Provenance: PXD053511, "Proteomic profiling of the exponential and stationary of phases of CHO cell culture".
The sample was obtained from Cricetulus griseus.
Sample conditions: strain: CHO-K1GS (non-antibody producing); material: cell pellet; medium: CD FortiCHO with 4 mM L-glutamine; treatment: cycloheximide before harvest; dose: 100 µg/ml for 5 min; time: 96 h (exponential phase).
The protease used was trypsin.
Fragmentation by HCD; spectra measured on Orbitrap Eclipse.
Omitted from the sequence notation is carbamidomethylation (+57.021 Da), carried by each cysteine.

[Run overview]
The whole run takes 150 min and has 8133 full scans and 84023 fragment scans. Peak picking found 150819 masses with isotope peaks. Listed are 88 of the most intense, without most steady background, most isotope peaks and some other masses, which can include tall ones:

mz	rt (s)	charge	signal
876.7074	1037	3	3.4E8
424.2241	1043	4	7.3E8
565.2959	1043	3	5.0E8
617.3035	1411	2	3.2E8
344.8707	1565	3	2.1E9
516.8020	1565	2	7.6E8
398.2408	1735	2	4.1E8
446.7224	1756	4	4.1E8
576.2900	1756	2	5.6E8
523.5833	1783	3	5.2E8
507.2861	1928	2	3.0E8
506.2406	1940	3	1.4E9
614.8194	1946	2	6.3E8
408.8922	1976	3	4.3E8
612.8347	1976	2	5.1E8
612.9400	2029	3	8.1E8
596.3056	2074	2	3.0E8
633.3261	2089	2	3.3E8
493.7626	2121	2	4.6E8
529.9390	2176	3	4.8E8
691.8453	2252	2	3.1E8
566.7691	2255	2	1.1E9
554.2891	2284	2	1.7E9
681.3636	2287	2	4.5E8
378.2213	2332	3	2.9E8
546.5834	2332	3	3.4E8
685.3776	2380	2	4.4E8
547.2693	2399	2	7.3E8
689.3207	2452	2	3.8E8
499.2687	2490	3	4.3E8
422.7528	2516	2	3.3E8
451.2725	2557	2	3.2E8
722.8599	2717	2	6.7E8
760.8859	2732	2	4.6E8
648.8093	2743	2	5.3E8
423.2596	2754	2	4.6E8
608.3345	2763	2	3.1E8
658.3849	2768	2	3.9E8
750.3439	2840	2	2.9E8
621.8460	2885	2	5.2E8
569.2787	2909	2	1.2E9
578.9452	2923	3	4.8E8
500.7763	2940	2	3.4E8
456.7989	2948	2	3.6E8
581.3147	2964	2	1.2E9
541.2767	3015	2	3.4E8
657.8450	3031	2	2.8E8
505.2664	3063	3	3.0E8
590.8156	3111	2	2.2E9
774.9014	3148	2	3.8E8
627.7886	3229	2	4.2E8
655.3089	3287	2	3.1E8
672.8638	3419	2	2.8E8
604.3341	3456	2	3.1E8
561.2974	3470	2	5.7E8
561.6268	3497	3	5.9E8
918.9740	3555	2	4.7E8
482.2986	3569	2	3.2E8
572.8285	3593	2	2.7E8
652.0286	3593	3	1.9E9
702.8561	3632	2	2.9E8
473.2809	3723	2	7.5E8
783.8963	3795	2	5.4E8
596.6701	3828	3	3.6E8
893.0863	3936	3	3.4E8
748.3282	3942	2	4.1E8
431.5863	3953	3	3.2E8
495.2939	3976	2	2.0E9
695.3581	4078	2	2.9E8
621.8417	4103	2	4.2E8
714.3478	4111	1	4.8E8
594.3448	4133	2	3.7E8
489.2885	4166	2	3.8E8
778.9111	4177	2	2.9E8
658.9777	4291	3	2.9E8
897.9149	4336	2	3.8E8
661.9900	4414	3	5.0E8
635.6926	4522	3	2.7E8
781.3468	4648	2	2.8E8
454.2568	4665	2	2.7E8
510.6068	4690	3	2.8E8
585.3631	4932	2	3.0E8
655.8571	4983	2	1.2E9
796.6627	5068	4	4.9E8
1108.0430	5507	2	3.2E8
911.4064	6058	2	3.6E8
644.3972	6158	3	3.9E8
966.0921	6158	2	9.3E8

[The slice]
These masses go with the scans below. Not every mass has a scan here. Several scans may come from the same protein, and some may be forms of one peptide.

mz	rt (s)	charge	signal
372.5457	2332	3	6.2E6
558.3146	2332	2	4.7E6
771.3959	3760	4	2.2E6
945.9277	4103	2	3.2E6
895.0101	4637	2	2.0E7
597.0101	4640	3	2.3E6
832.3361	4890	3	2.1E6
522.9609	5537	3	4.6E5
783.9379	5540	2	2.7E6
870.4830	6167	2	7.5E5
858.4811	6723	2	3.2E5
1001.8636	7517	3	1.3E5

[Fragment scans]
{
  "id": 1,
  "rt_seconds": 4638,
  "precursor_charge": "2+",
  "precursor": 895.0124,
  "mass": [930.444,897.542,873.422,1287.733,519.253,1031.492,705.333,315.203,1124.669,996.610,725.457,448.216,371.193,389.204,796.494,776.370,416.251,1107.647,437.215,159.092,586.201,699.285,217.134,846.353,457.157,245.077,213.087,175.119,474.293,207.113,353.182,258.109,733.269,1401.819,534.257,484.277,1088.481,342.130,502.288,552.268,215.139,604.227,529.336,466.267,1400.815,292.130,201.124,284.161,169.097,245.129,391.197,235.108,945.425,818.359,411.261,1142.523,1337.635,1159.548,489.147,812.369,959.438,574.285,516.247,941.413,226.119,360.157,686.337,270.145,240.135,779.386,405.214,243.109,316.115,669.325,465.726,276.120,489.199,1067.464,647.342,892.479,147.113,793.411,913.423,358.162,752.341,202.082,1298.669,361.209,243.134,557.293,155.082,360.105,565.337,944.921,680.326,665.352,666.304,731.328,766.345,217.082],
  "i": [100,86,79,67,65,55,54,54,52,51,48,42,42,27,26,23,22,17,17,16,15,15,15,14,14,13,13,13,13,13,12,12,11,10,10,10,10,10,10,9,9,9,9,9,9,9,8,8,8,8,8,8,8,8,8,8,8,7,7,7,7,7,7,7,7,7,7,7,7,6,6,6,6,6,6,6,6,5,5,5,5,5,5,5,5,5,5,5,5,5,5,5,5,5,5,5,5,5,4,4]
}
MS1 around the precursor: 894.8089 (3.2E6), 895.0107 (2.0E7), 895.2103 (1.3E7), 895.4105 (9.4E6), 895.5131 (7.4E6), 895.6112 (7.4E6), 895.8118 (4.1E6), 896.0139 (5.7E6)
Peak annotations:
y1 +K: 147.113
y3 +PA: 315.203
y4 +T: 416.251
y5 +L: 529.336
y7 +PV: 725.457
y8 +A: 796.494
y9 +T: 897.542
y10 +V: 996.610
y11 +Q: 1124.669
y12 +Y: 1287.733
y13 +L: 1400.815
b2 +IS: 201.124
b4 +ST: 389.204
b5 +L: 502.288
b6 +Y: 665.352
b7 +Q: 793.411
b8 +V: 892.479
y11-NH3: 1107.647
b3-H2O: 270.145
b4-H2O: 371.193
b5-H2O: 484.277
b6-H2O: 647.342
a4: 361.209
a5: 474.293
SST-H2O internal: 258.109
SST internal: 276.120
YQV internal: 391.197
LYQ internal: 405.214
PVLT internal: 411.261
y13 isotope: 1401.819
Hits:
* ISSTLYQVTAPVLTPAK: confident, 99%
Source protein: Dolichyl-diphosphooligosaccharide--protein glycosyltransferase subunit KCP2 (Krtcap2, G3HC53)

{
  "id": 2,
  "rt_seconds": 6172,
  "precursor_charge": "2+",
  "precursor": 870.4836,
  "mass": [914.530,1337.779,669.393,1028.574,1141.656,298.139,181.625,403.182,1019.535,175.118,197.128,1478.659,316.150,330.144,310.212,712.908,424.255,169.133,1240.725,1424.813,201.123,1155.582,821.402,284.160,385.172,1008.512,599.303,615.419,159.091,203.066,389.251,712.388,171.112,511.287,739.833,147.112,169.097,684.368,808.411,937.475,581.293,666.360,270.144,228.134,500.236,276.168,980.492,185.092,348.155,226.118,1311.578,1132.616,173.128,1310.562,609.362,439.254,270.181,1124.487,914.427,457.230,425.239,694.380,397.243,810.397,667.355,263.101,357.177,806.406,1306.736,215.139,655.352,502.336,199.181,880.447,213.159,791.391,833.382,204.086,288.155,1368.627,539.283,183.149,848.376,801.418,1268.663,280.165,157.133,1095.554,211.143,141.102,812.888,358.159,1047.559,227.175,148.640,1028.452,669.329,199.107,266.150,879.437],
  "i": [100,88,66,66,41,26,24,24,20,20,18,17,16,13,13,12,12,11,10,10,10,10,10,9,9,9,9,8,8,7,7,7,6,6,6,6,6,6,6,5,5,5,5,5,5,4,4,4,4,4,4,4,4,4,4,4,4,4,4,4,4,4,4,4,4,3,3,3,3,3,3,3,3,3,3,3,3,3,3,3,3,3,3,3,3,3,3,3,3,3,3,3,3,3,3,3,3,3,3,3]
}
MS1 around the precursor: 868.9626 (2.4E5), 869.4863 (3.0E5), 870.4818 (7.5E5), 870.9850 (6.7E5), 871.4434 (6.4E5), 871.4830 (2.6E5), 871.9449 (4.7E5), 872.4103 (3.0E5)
Peak annotations:
y1 +R: 175.118
y2 +T: 276.168
y3 +L: 389.251
y4 +I: 502.336
y5 +L: 615.419
y8 +PSD: 914.530
y9 +N: 1028.574
y10 +L: 1141.656
y11 +V: 1240.725
y12 +P: 1337.779
y12²⁺: 669.393
y13 +S: 1424.813
y13²⁺: 712.908
b2 +DS: 203.066
b3 +L: 316.150
b4 +S: 403.182
b5 +P: 500.236
b6 +V: 599.303
b7 +L: 712.388
b3-H2O: 298.139
b4-H2O: 385.172
b6-H2O: 581.293
b7-H2O: 694.380
a3: 288.155
PV-CO internal: 169.133
SL-CO internal: 173.128
SP internal: 185.092
PV internal: 197.128
LI-CO internal: 199.181
SL internal: 201.123
VL internal: 213.159
LT internal: 215.139
LI internal: 227.175
LN internal: 228.134
SPV-H2O internal: 266.150
SPV internal: 284.160
PVL internal: 310.212
LSPV internal: 397.243
PVLN internal: 424.255
Hits:
* DSLSPVLNPSDLILTR: confident, 99%
Source protein: GPN-loop GTPase (Gpn1, G3GW97)

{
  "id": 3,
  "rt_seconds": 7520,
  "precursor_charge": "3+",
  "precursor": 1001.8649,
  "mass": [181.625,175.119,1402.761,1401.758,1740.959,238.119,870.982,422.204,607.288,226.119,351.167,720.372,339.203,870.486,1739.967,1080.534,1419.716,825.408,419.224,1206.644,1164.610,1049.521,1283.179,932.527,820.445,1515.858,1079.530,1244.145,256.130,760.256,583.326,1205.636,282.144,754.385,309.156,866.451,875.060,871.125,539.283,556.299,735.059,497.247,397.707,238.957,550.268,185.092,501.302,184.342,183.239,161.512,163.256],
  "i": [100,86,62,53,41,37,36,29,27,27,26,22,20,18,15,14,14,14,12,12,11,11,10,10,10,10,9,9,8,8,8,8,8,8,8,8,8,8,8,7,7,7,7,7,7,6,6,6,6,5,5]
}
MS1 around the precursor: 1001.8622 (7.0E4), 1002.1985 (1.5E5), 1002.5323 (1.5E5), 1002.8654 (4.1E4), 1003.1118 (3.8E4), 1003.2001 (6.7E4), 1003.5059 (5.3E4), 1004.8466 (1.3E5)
Peak annotations:
y5: 419.224
y6 +M: 550.268
y7 +G: 607.288
y8 +L: 720.372
y10 +LV: 932.527
y12 +CL: 1205.636
y14 +PV: 1401.758
y17 +PQL: 1739.967
y17²⁺: 870.486
b2 +[+42.0106]-AA: 185.092
b3 +P: 282.144
b11: 1049.521
b4-H2O: 351.167
b5-H2O: 422.204
GAP internal: 226.119
APS-H2O internal: 238.119
APS internal: 256.130
PQL internal: 339.203
PAELQ internal: 539.283
PVCLL internal: 583.326
y17²⁺ isotope: 870.982
y12 isotope: 1206.644
y14 isotope: 1402.761
Hits:
* [+42.0106]-AAPSAPAELQASGAPQLPVCLLVLGMAGSGK: probable, 90%
Source protein: GPN-loop GTPase (Gpn1, G3GW97)

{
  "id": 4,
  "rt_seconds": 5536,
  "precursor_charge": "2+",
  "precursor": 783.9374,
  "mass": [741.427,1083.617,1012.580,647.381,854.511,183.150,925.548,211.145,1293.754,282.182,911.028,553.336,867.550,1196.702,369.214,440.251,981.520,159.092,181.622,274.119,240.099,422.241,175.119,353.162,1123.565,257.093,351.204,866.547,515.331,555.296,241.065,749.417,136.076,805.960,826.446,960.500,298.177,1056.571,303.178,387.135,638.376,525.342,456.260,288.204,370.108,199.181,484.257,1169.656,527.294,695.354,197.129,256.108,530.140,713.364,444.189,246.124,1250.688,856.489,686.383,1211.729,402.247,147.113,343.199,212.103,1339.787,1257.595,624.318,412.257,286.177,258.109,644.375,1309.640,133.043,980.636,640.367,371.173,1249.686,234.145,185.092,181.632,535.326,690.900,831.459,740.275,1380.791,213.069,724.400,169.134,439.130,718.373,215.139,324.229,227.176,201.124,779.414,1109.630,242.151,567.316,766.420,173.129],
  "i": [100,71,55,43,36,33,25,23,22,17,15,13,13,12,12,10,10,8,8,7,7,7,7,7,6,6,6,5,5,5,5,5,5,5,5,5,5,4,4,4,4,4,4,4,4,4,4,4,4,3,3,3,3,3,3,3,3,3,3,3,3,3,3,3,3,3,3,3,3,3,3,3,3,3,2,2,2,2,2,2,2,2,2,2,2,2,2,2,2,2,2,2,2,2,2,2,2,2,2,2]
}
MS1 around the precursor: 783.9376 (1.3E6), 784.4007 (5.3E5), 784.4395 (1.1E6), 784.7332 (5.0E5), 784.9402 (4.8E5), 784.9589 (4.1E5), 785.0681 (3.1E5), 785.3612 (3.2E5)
Peak annotations:
y1 +R: 175.119
y2 +Q: 303.178
y3 +V: 402.247
y4 +L: 515.331
y5 +E: 644.375
y6 +P: 741.427
y7 +L: 854.511
y8 +A: 925.548
y9 +S: 1012.580
y10 +A: 1083.617
y11 +I: 1196.702
y12 +P: 1293.754
y12²⁺: 647.381
y13 +S: 1380.791
y13²⁺: 690.900
b2 +WS: 274.119
b3 +P: 371.173
b4 +I: 484.257
b5 +A: 555.296
b7 +SA: 713.364
b8 +L: 826.446
y6-NH3: 724.400
y12-H2O²⁺: 638.376
b2-H2O: 256.108
b3-H2O: 353.162
b6-H2O: 624.318
b7-H2O: 695.354
a2: 246.124
a4: 456.260
PI-CO internal: 183.150
SP internal: 185.092
PI internal: 211.145
PIA internal: 282.182
SPI internal: 298.177
IASA internal: 343.199
SPIA internal: 369.214
PIASA internal: 440.251
PIASAL internal: 553.336
PELVQ internal: 567.316
imm W: 159.092
Hits:
* WSPIASALPELVQR: confident, 99%
Source protein: Dynactin subunit 2 (Dctn2, A0A9J7F1K3)

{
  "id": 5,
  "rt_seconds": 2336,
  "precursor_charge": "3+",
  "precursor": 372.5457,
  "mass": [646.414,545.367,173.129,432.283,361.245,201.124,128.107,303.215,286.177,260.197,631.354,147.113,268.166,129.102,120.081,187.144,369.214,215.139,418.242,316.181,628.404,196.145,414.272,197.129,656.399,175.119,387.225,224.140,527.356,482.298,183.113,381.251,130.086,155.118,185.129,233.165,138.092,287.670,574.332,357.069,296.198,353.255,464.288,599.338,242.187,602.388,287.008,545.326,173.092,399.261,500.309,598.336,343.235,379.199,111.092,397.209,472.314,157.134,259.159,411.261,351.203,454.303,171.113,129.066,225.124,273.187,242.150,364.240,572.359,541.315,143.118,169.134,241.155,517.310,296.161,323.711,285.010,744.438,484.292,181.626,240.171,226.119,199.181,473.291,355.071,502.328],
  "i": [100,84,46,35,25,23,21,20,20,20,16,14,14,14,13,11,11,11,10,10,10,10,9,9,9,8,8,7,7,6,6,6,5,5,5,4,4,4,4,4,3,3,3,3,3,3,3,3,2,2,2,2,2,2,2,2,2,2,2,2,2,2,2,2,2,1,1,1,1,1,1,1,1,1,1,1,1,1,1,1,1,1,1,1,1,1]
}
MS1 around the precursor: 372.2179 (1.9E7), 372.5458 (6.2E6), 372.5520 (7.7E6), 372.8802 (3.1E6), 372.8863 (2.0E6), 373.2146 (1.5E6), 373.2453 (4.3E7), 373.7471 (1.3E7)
Peak annotations:
y1 +R: 175.119
y2 +K: 303.215
y3 +D: 418.242
y4 +V: 517.310
y4²⁺: 259.159
y5 +G: 574.332
y5²⁺: 287.670
y6 +G: 631.354
y6²⁺: 316.181
y7 +L: 744.438
b2 +[-17.0265]-QI: 225.124
a2: 197.129
imm F: 120.081
Hits:
* [-17.0265]-QIFLGGVDKR: probable, 90%
Source protein: ADP/ATP translocase (Slc25a5, A0A8C2LJ81)

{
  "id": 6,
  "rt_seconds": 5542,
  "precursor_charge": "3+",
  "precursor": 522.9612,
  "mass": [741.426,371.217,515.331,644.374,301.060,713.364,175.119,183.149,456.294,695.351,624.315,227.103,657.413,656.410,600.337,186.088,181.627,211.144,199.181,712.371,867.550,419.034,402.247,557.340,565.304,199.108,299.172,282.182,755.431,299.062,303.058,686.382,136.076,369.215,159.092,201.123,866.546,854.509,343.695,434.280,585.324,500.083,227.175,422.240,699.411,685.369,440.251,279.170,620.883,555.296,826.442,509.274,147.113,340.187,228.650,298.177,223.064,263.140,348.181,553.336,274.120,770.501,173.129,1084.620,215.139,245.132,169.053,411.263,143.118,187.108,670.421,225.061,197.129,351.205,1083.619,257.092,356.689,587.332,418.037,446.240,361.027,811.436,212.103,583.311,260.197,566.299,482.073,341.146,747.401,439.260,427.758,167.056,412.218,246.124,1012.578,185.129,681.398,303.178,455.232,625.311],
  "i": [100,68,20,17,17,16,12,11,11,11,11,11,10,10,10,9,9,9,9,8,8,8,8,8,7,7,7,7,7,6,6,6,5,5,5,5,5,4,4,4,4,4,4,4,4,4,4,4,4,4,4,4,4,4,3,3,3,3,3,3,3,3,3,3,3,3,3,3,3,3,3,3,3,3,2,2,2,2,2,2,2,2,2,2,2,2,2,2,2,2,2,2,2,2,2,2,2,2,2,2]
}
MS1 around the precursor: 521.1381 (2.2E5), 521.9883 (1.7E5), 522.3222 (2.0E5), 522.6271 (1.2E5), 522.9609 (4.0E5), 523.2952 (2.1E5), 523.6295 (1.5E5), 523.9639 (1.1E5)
The same neutral mass as scan 4, in a different charge state and at about the same time. Recurring here: that scan's y2, y3, y4, y5, y6, y7, y9 and y10.
Peak annotations:
y1 +R: 175.119
y2 +Q: 303.178
y3 +V: 402.247
y4 +L: 515.331
y5 +E: 644.374
y6 +P: 741.426
y6²⁺: 371.217
y7 +L: 854.509
y7²⁺: 427.758
y9 +SA: 1012.578
y10 +A: 1083.619
b2 +WS: 274.120
b5 +PIA: 555.296
b7 +SA: 713.364
b8 +L: 826.442
b6-H2O: 624.315
b7-H2O: 695.351
a2: 246.124
a7: 685.369
PI-CO internal: 183.149
IA internal: 185.129
PE-CO internal: 199.108
PI internal: 211.144
PE internal: 227.103
PIA internal: 282.182
SPI internal: 298.177
LPE internal: 340.187
SPIA internal: 369.215
PIASA internal: 440.251
PIASAL internal: 553.336
imm W: 159.092
y10 isotope: 1084.620
Hits:
* WSPIASALPELVQR: confident, 99%
Source protein: Dynactin subunit 2 (Dctn2, A0A9J7F1K3)
Apparently also in the isolation window: LLGATELPIVTPALR, 3+, precursor 521.99. Ions: b2 227.175, y4 456.294, y5 557.340, b6 585.324, y6 656.410, y8 866.546

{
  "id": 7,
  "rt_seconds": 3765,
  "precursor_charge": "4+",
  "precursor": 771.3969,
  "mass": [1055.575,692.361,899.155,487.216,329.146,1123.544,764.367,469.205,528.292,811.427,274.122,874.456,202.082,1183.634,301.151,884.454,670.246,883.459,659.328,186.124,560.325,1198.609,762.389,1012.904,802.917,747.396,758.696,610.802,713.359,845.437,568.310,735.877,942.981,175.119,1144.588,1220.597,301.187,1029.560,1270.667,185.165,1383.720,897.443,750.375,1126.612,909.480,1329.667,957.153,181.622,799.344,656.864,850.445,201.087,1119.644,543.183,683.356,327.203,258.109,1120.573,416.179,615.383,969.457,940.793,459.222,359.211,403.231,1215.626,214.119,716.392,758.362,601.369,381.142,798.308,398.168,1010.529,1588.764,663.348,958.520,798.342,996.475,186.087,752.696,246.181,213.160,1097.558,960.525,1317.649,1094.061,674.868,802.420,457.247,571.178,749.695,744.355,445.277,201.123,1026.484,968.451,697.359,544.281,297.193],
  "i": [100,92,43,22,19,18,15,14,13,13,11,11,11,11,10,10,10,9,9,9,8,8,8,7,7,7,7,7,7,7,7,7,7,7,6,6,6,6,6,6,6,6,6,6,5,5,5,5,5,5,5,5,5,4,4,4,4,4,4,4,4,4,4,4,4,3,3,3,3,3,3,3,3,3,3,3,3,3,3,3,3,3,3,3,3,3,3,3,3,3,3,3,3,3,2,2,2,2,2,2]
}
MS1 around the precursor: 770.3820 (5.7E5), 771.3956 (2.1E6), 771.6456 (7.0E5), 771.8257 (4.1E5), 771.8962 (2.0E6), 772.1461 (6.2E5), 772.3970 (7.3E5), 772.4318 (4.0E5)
Peak annotations:
y3 +PGK: 301.187
y6 +FNT: 663.348
y7 +S: 750.375
y8 +F: 897.443
y9 +E: 1026.484
y10 +P: 1123.544
y11 +P: 1220.597
y11²⁺: 610.802
y12 +P: 1317.649
y12²⁺: 659.328
y15 +PSS: 1588.764
y18²⁺ +PAK: 942.981
y27³⁺: 957.153
b2 +NV: 214.119
b3 +D: 329.146
b6 +DRI: 713.359
b8 +PV: 909.480
b9 +T: 1010.529
b10 +S: 1097.558
b11 +T: 1198.609
b17²⁺: 883.459
b17-H2O²⁺: 874.456
a2: 186.124
a3: 301.151
PAK internal: 297.193
PAKPSS internal: 568.310
Hits:
* NVDDRIPVTSTPAKPSSPPPEFSFNTPGK: confident, 99%
Source protein: Zinc transporter 6 (Slc30a6, G3HEV8)

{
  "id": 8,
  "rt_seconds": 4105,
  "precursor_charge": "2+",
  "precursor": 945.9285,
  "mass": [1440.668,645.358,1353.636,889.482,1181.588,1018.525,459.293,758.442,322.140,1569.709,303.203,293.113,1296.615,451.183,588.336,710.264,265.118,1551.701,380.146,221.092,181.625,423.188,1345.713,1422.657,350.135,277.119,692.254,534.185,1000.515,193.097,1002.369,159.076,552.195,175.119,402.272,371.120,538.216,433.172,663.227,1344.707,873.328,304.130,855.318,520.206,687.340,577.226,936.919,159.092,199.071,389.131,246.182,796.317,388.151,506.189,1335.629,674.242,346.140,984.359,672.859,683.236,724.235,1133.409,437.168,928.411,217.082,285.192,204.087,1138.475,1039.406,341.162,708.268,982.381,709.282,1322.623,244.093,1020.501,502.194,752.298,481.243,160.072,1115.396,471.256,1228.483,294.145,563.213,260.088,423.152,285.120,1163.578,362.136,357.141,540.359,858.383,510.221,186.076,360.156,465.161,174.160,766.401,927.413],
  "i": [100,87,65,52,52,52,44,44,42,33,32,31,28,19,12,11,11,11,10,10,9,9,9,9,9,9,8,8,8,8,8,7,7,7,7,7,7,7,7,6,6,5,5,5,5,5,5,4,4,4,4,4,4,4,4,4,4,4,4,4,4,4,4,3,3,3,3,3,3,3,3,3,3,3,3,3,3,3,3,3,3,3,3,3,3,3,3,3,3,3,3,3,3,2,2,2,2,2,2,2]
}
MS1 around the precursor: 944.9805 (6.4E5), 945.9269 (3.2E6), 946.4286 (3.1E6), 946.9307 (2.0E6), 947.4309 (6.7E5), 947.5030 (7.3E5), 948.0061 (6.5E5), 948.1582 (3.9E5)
Peak annotations:
y2 +VK: 246.182
y3 +G: 303.203
y4 +V: 402.272
y5 +G: 459.293
y6 +E: 588.336
y7 +G: 645.358
y8 +L: 758.442
y9 +M: 889.482
y10 +E: 1018.525
y11 +Y: 1181.588
y12 +D: 1296.615
y13 +G: 1353.636
y14 +S: 1440.668
y15 +E: 1569.709
b2 +TG: 159.076
b3 +Y: 322.140
b4 +E: 451.183
b5 +S: 538.216
b7 +GD: 710.264
b8 +Y: 873.328
b9 +E: 1002.369
b10 +M: 1133.409
y3-H2O: 285.192
y10-H2O: 1000.515
y11-H2O: 1163.578
y13-H2O: 1335.629
y14-H2O: 1422.657
y15-H2O: 1551.701
y16-NH3²⁺: 858.383
b3-H2O: 304.130
b4-H2O: 433.172
b5-H2O: 520.206
b6-H2O: 577.226
b7-H2O: 692.254
b8-H2O: 855.318
b9-H2O: 984.359
b10-H2O: 1115.396
b11-H2O: 1228.483
a3: 294.145
a4: 423.188
a5: 510.221
prec-H2O²⁺: 936.919
GY-CO internal: 193.097
ES-H2O internal: 199.071
ES internal: 217.082
GY internal: 221.092
GEG internal: 244.093
SGD internal: 260.088
YE-CO internal: 265.118
YE internal: 293.113
GYE internal: 350.135
YES-H2O internal: 362.136
YES internal: 380.146
ESGD internal: 389.131
SGDY internal: 423.152
GYES internal: 437.168
GDYE internal: 465.161
Hits:
* TGYESGDYEMLGEGVGVK: confident, 99%
Source protein: Dynactin subunit 2 (Dctn2, A0A9J7F1K3)

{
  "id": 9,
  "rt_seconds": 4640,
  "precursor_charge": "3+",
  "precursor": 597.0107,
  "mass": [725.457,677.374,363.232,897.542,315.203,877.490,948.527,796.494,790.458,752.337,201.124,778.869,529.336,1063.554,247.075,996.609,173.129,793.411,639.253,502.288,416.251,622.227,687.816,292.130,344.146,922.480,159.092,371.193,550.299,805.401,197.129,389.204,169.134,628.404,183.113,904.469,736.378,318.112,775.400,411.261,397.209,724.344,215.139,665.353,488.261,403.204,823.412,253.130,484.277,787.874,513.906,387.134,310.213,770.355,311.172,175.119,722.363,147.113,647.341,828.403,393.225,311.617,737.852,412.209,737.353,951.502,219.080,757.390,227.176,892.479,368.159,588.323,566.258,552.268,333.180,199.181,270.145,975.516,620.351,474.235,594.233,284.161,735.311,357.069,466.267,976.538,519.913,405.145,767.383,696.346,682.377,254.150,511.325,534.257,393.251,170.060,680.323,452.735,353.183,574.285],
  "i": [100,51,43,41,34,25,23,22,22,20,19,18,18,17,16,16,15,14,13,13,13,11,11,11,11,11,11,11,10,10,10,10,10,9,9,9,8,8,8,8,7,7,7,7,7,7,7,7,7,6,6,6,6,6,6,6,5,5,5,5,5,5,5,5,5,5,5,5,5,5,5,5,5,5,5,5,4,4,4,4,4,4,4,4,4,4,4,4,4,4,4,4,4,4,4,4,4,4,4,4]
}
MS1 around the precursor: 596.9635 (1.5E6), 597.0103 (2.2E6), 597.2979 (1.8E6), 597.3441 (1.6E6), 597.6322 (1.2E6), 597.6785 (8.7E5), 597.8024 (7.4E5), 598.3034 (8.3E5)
Same neutral mass as scan 1, at another charge and at about the same time. Recurring here: scan 1's y1, y3, y4, y5, y7, y8, y9 and y10.
Peak annotations:
y1 +K: 147.113
y3 +PA: 315.203
y4 +T: 416.251
y5 +L: 529.336
y6 +V: 628.404
y7 +P: 725.457
y7²⁺: 363.232
y8 +A: 796.494
y9 +T: 897.542
y10 +V: 996.609
b2 +IS: 201.124
b4 +ST: 389.204
b5 +L: 502.288
b6 +Y: 665.353
b7 +Q: 793.411
b8 +V: 892.479
y5-H2O: 511.325
b2-H2O: 183.113
b3-H2O: 270.145
b4-H2O: 371.193
b5-H2O: 484.277
b6-H2O: 647.341
b7-H2O: 775.400
b9-H2O: 975.516
a2: 173.129
PV-CO internal: 169.134
PV internal: 197.129
TL internal: 215.139
YQ internal: 292.130
PVL internal: 310.213
PVLT internal: 411.261
Hits:
* ISSTLYQVTAPVLTPAK: confident, 99%
Source protein: Dolichyl-diphosphooligosaccharide--protein glycosyltransferase subunit KCP2 (Krtcap2, G3HC53)
Apparently also in the isolation window: MDASLGNLFAR, 2+, precursor 597.80. Ions: y1 175.119, b2 247.075, b3 318.112, y3 393.225, b4 405.145, y5 620.351, y6 677.374, y7 790.458, y8 877.490, y9 948.527, y10 1063.554

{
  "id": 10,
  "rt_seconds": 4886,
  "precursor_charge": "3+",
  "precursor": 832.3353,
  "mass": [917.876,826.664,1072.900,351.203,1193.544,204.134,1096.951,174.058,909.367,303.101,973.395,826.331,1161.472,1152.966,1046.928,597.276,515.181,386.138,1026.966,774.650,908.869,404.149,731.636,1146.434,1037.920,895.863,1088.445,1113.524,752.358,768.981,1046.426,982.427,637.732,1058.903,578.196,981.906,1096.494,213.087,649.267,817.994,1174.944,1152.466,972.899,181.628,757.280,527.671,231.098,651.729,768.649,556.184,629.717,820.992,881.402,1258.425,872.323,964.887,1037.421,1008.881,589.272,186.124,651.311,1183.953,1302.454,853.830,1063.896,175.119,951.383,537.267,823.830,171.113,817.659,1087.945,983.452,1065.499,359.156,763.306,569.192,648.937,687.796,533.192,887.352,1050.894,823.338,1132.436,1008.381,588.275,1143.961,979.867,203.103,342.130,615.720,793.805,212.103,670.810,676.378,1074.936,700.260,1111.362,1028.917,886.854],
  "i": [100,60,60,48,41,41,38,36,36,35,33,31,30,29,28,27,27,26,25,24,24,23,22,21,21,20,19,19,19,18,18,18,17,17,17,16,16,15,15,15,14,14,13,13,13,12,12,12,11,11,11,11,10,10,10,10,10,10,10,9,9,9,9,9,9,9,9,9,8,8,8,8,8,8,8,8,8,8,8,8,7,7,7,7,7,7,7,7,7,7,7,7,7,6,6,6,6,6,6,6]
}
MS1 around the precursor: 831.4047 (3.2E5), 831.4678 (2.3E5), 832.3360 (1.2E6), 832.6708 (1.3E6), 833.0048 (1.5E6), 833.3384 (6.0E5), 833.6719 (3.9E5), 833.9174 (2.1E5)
Peak annotations: no ion series assigned
Hits: unidentified

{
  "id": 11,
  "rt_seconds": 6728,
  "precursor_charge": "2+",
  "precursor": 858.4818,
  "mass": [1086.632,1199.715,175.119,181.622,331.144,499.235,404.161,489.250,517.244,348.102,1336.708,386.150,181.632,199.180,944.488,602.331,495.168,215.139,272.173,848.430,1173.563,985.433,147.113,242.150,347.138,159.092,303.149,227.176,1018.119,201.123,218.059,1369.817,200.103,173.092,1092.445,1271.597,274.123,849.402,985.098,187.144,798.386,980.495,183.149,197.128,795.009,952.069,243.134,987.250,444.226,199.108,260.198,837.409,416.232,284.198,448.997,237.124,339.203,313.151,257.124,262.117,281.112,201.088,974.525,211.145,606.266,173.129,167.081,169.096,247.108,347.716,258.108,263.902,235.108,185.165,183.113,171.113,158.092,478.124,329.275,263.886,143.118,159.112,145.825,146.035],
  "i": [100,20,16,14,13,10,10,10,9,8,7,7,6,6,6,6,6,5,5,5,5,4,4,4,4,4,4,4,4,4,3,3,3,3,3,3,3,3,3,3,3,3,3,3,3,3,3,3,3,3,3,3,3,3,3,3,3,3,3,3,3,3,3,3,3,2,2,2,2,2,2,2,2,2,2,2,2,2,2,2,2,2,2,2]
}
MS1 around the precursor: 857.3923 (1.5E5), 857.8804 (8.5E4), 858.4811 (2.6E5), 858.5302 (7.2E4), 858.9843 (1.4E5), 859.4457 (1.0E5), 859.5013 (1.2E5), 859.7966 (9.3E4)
Peak annotations:
y1 +R: 175.119
y2 +P: 272.173
y10: 1086.632
y11 +I: 1199.715
y13 +GI: 1369.817
b3 +SVC: 347.138
b4 +G: 404.161
b5 +I: 517.244
y1-NH3: 158.092
b2-H2O: 169.096
b4-H2O: 386.150
b5-H2O: 499.235
a2: 159.112
a5: 489.250
GI-CO internal: 143.118
GI internal: 171.113
LS-CO internal: 173.129
LS-H2O internal: 183.113
IP-CO internal: 183.149
II-CO internal: 199.180
LS internal: 201.123
IP internal: 211.145
CG internal: 218.059
II internal: 227.176
GII internal: 284.198
CGI internal: 331.144
CGII internal: 444.226
Hits:
* SVCGIIPGLSSIFLPR: probable, 90%
Source protein: Zinc transporter 6 (Slc30a6, G3HEV8)

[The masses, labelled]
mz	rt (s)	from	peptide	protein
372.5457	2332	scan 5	[-17.0265]-QIFLGGVDKR	Slc25a5
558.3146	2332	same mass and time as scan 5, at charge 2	[-17.0265]-QIFLGGVDKR	Slc25a5
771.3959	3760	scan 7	NVDDRIPVTSTPAKPSSPPPEFSFNTPGK	Slc30a6
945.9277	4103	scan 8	TGYESGDYEMLGEGVGVK	Dctn2
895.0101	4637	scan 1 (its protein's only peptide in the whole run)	ISSTLYQVTAPVLTPAK	Krtcap2 (rests on one peptide)
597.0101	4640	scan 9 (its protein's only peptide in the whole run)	ISSTLYQVTAPVLTPAK	Krtcap2 (rests on one peptide)
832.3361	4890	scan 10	no label	-
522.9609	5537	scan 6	WSPIASALPELVQR	Dctn2
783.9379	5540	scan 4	WSPIASALPELVQR	Dctn2
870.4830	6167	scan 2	DSLSPVLNPSDLILTR	Gpn1
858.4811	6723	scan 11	SVCGIIPGLSSIFLPR	Slc30a6
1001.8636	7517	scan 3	[+42.0106]-AAPSAPAELQASGAPQLPVCLLVLGMAGSGK	Gpn1

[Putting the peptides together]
- Scans 2 and 3: 2 peptides of GPN-loop GTPase (Gpn1, G3GW97). These scans cover residues 2-32 and 311-326 of its 373 residues.
- Scans 4, 6 and 8: 2 peptides of Dynactin subunit 2 (Dctn2, A0A9J7F1K3). These scans cover residues 81-98 and 322-335 of its 404 residues.
- Scans 7 and 11: 2 peptides of Zinc transporter 6 (Slc30a6, G3HEV8). These scans cover residues 182-197 and 366-394 of its 460 residues.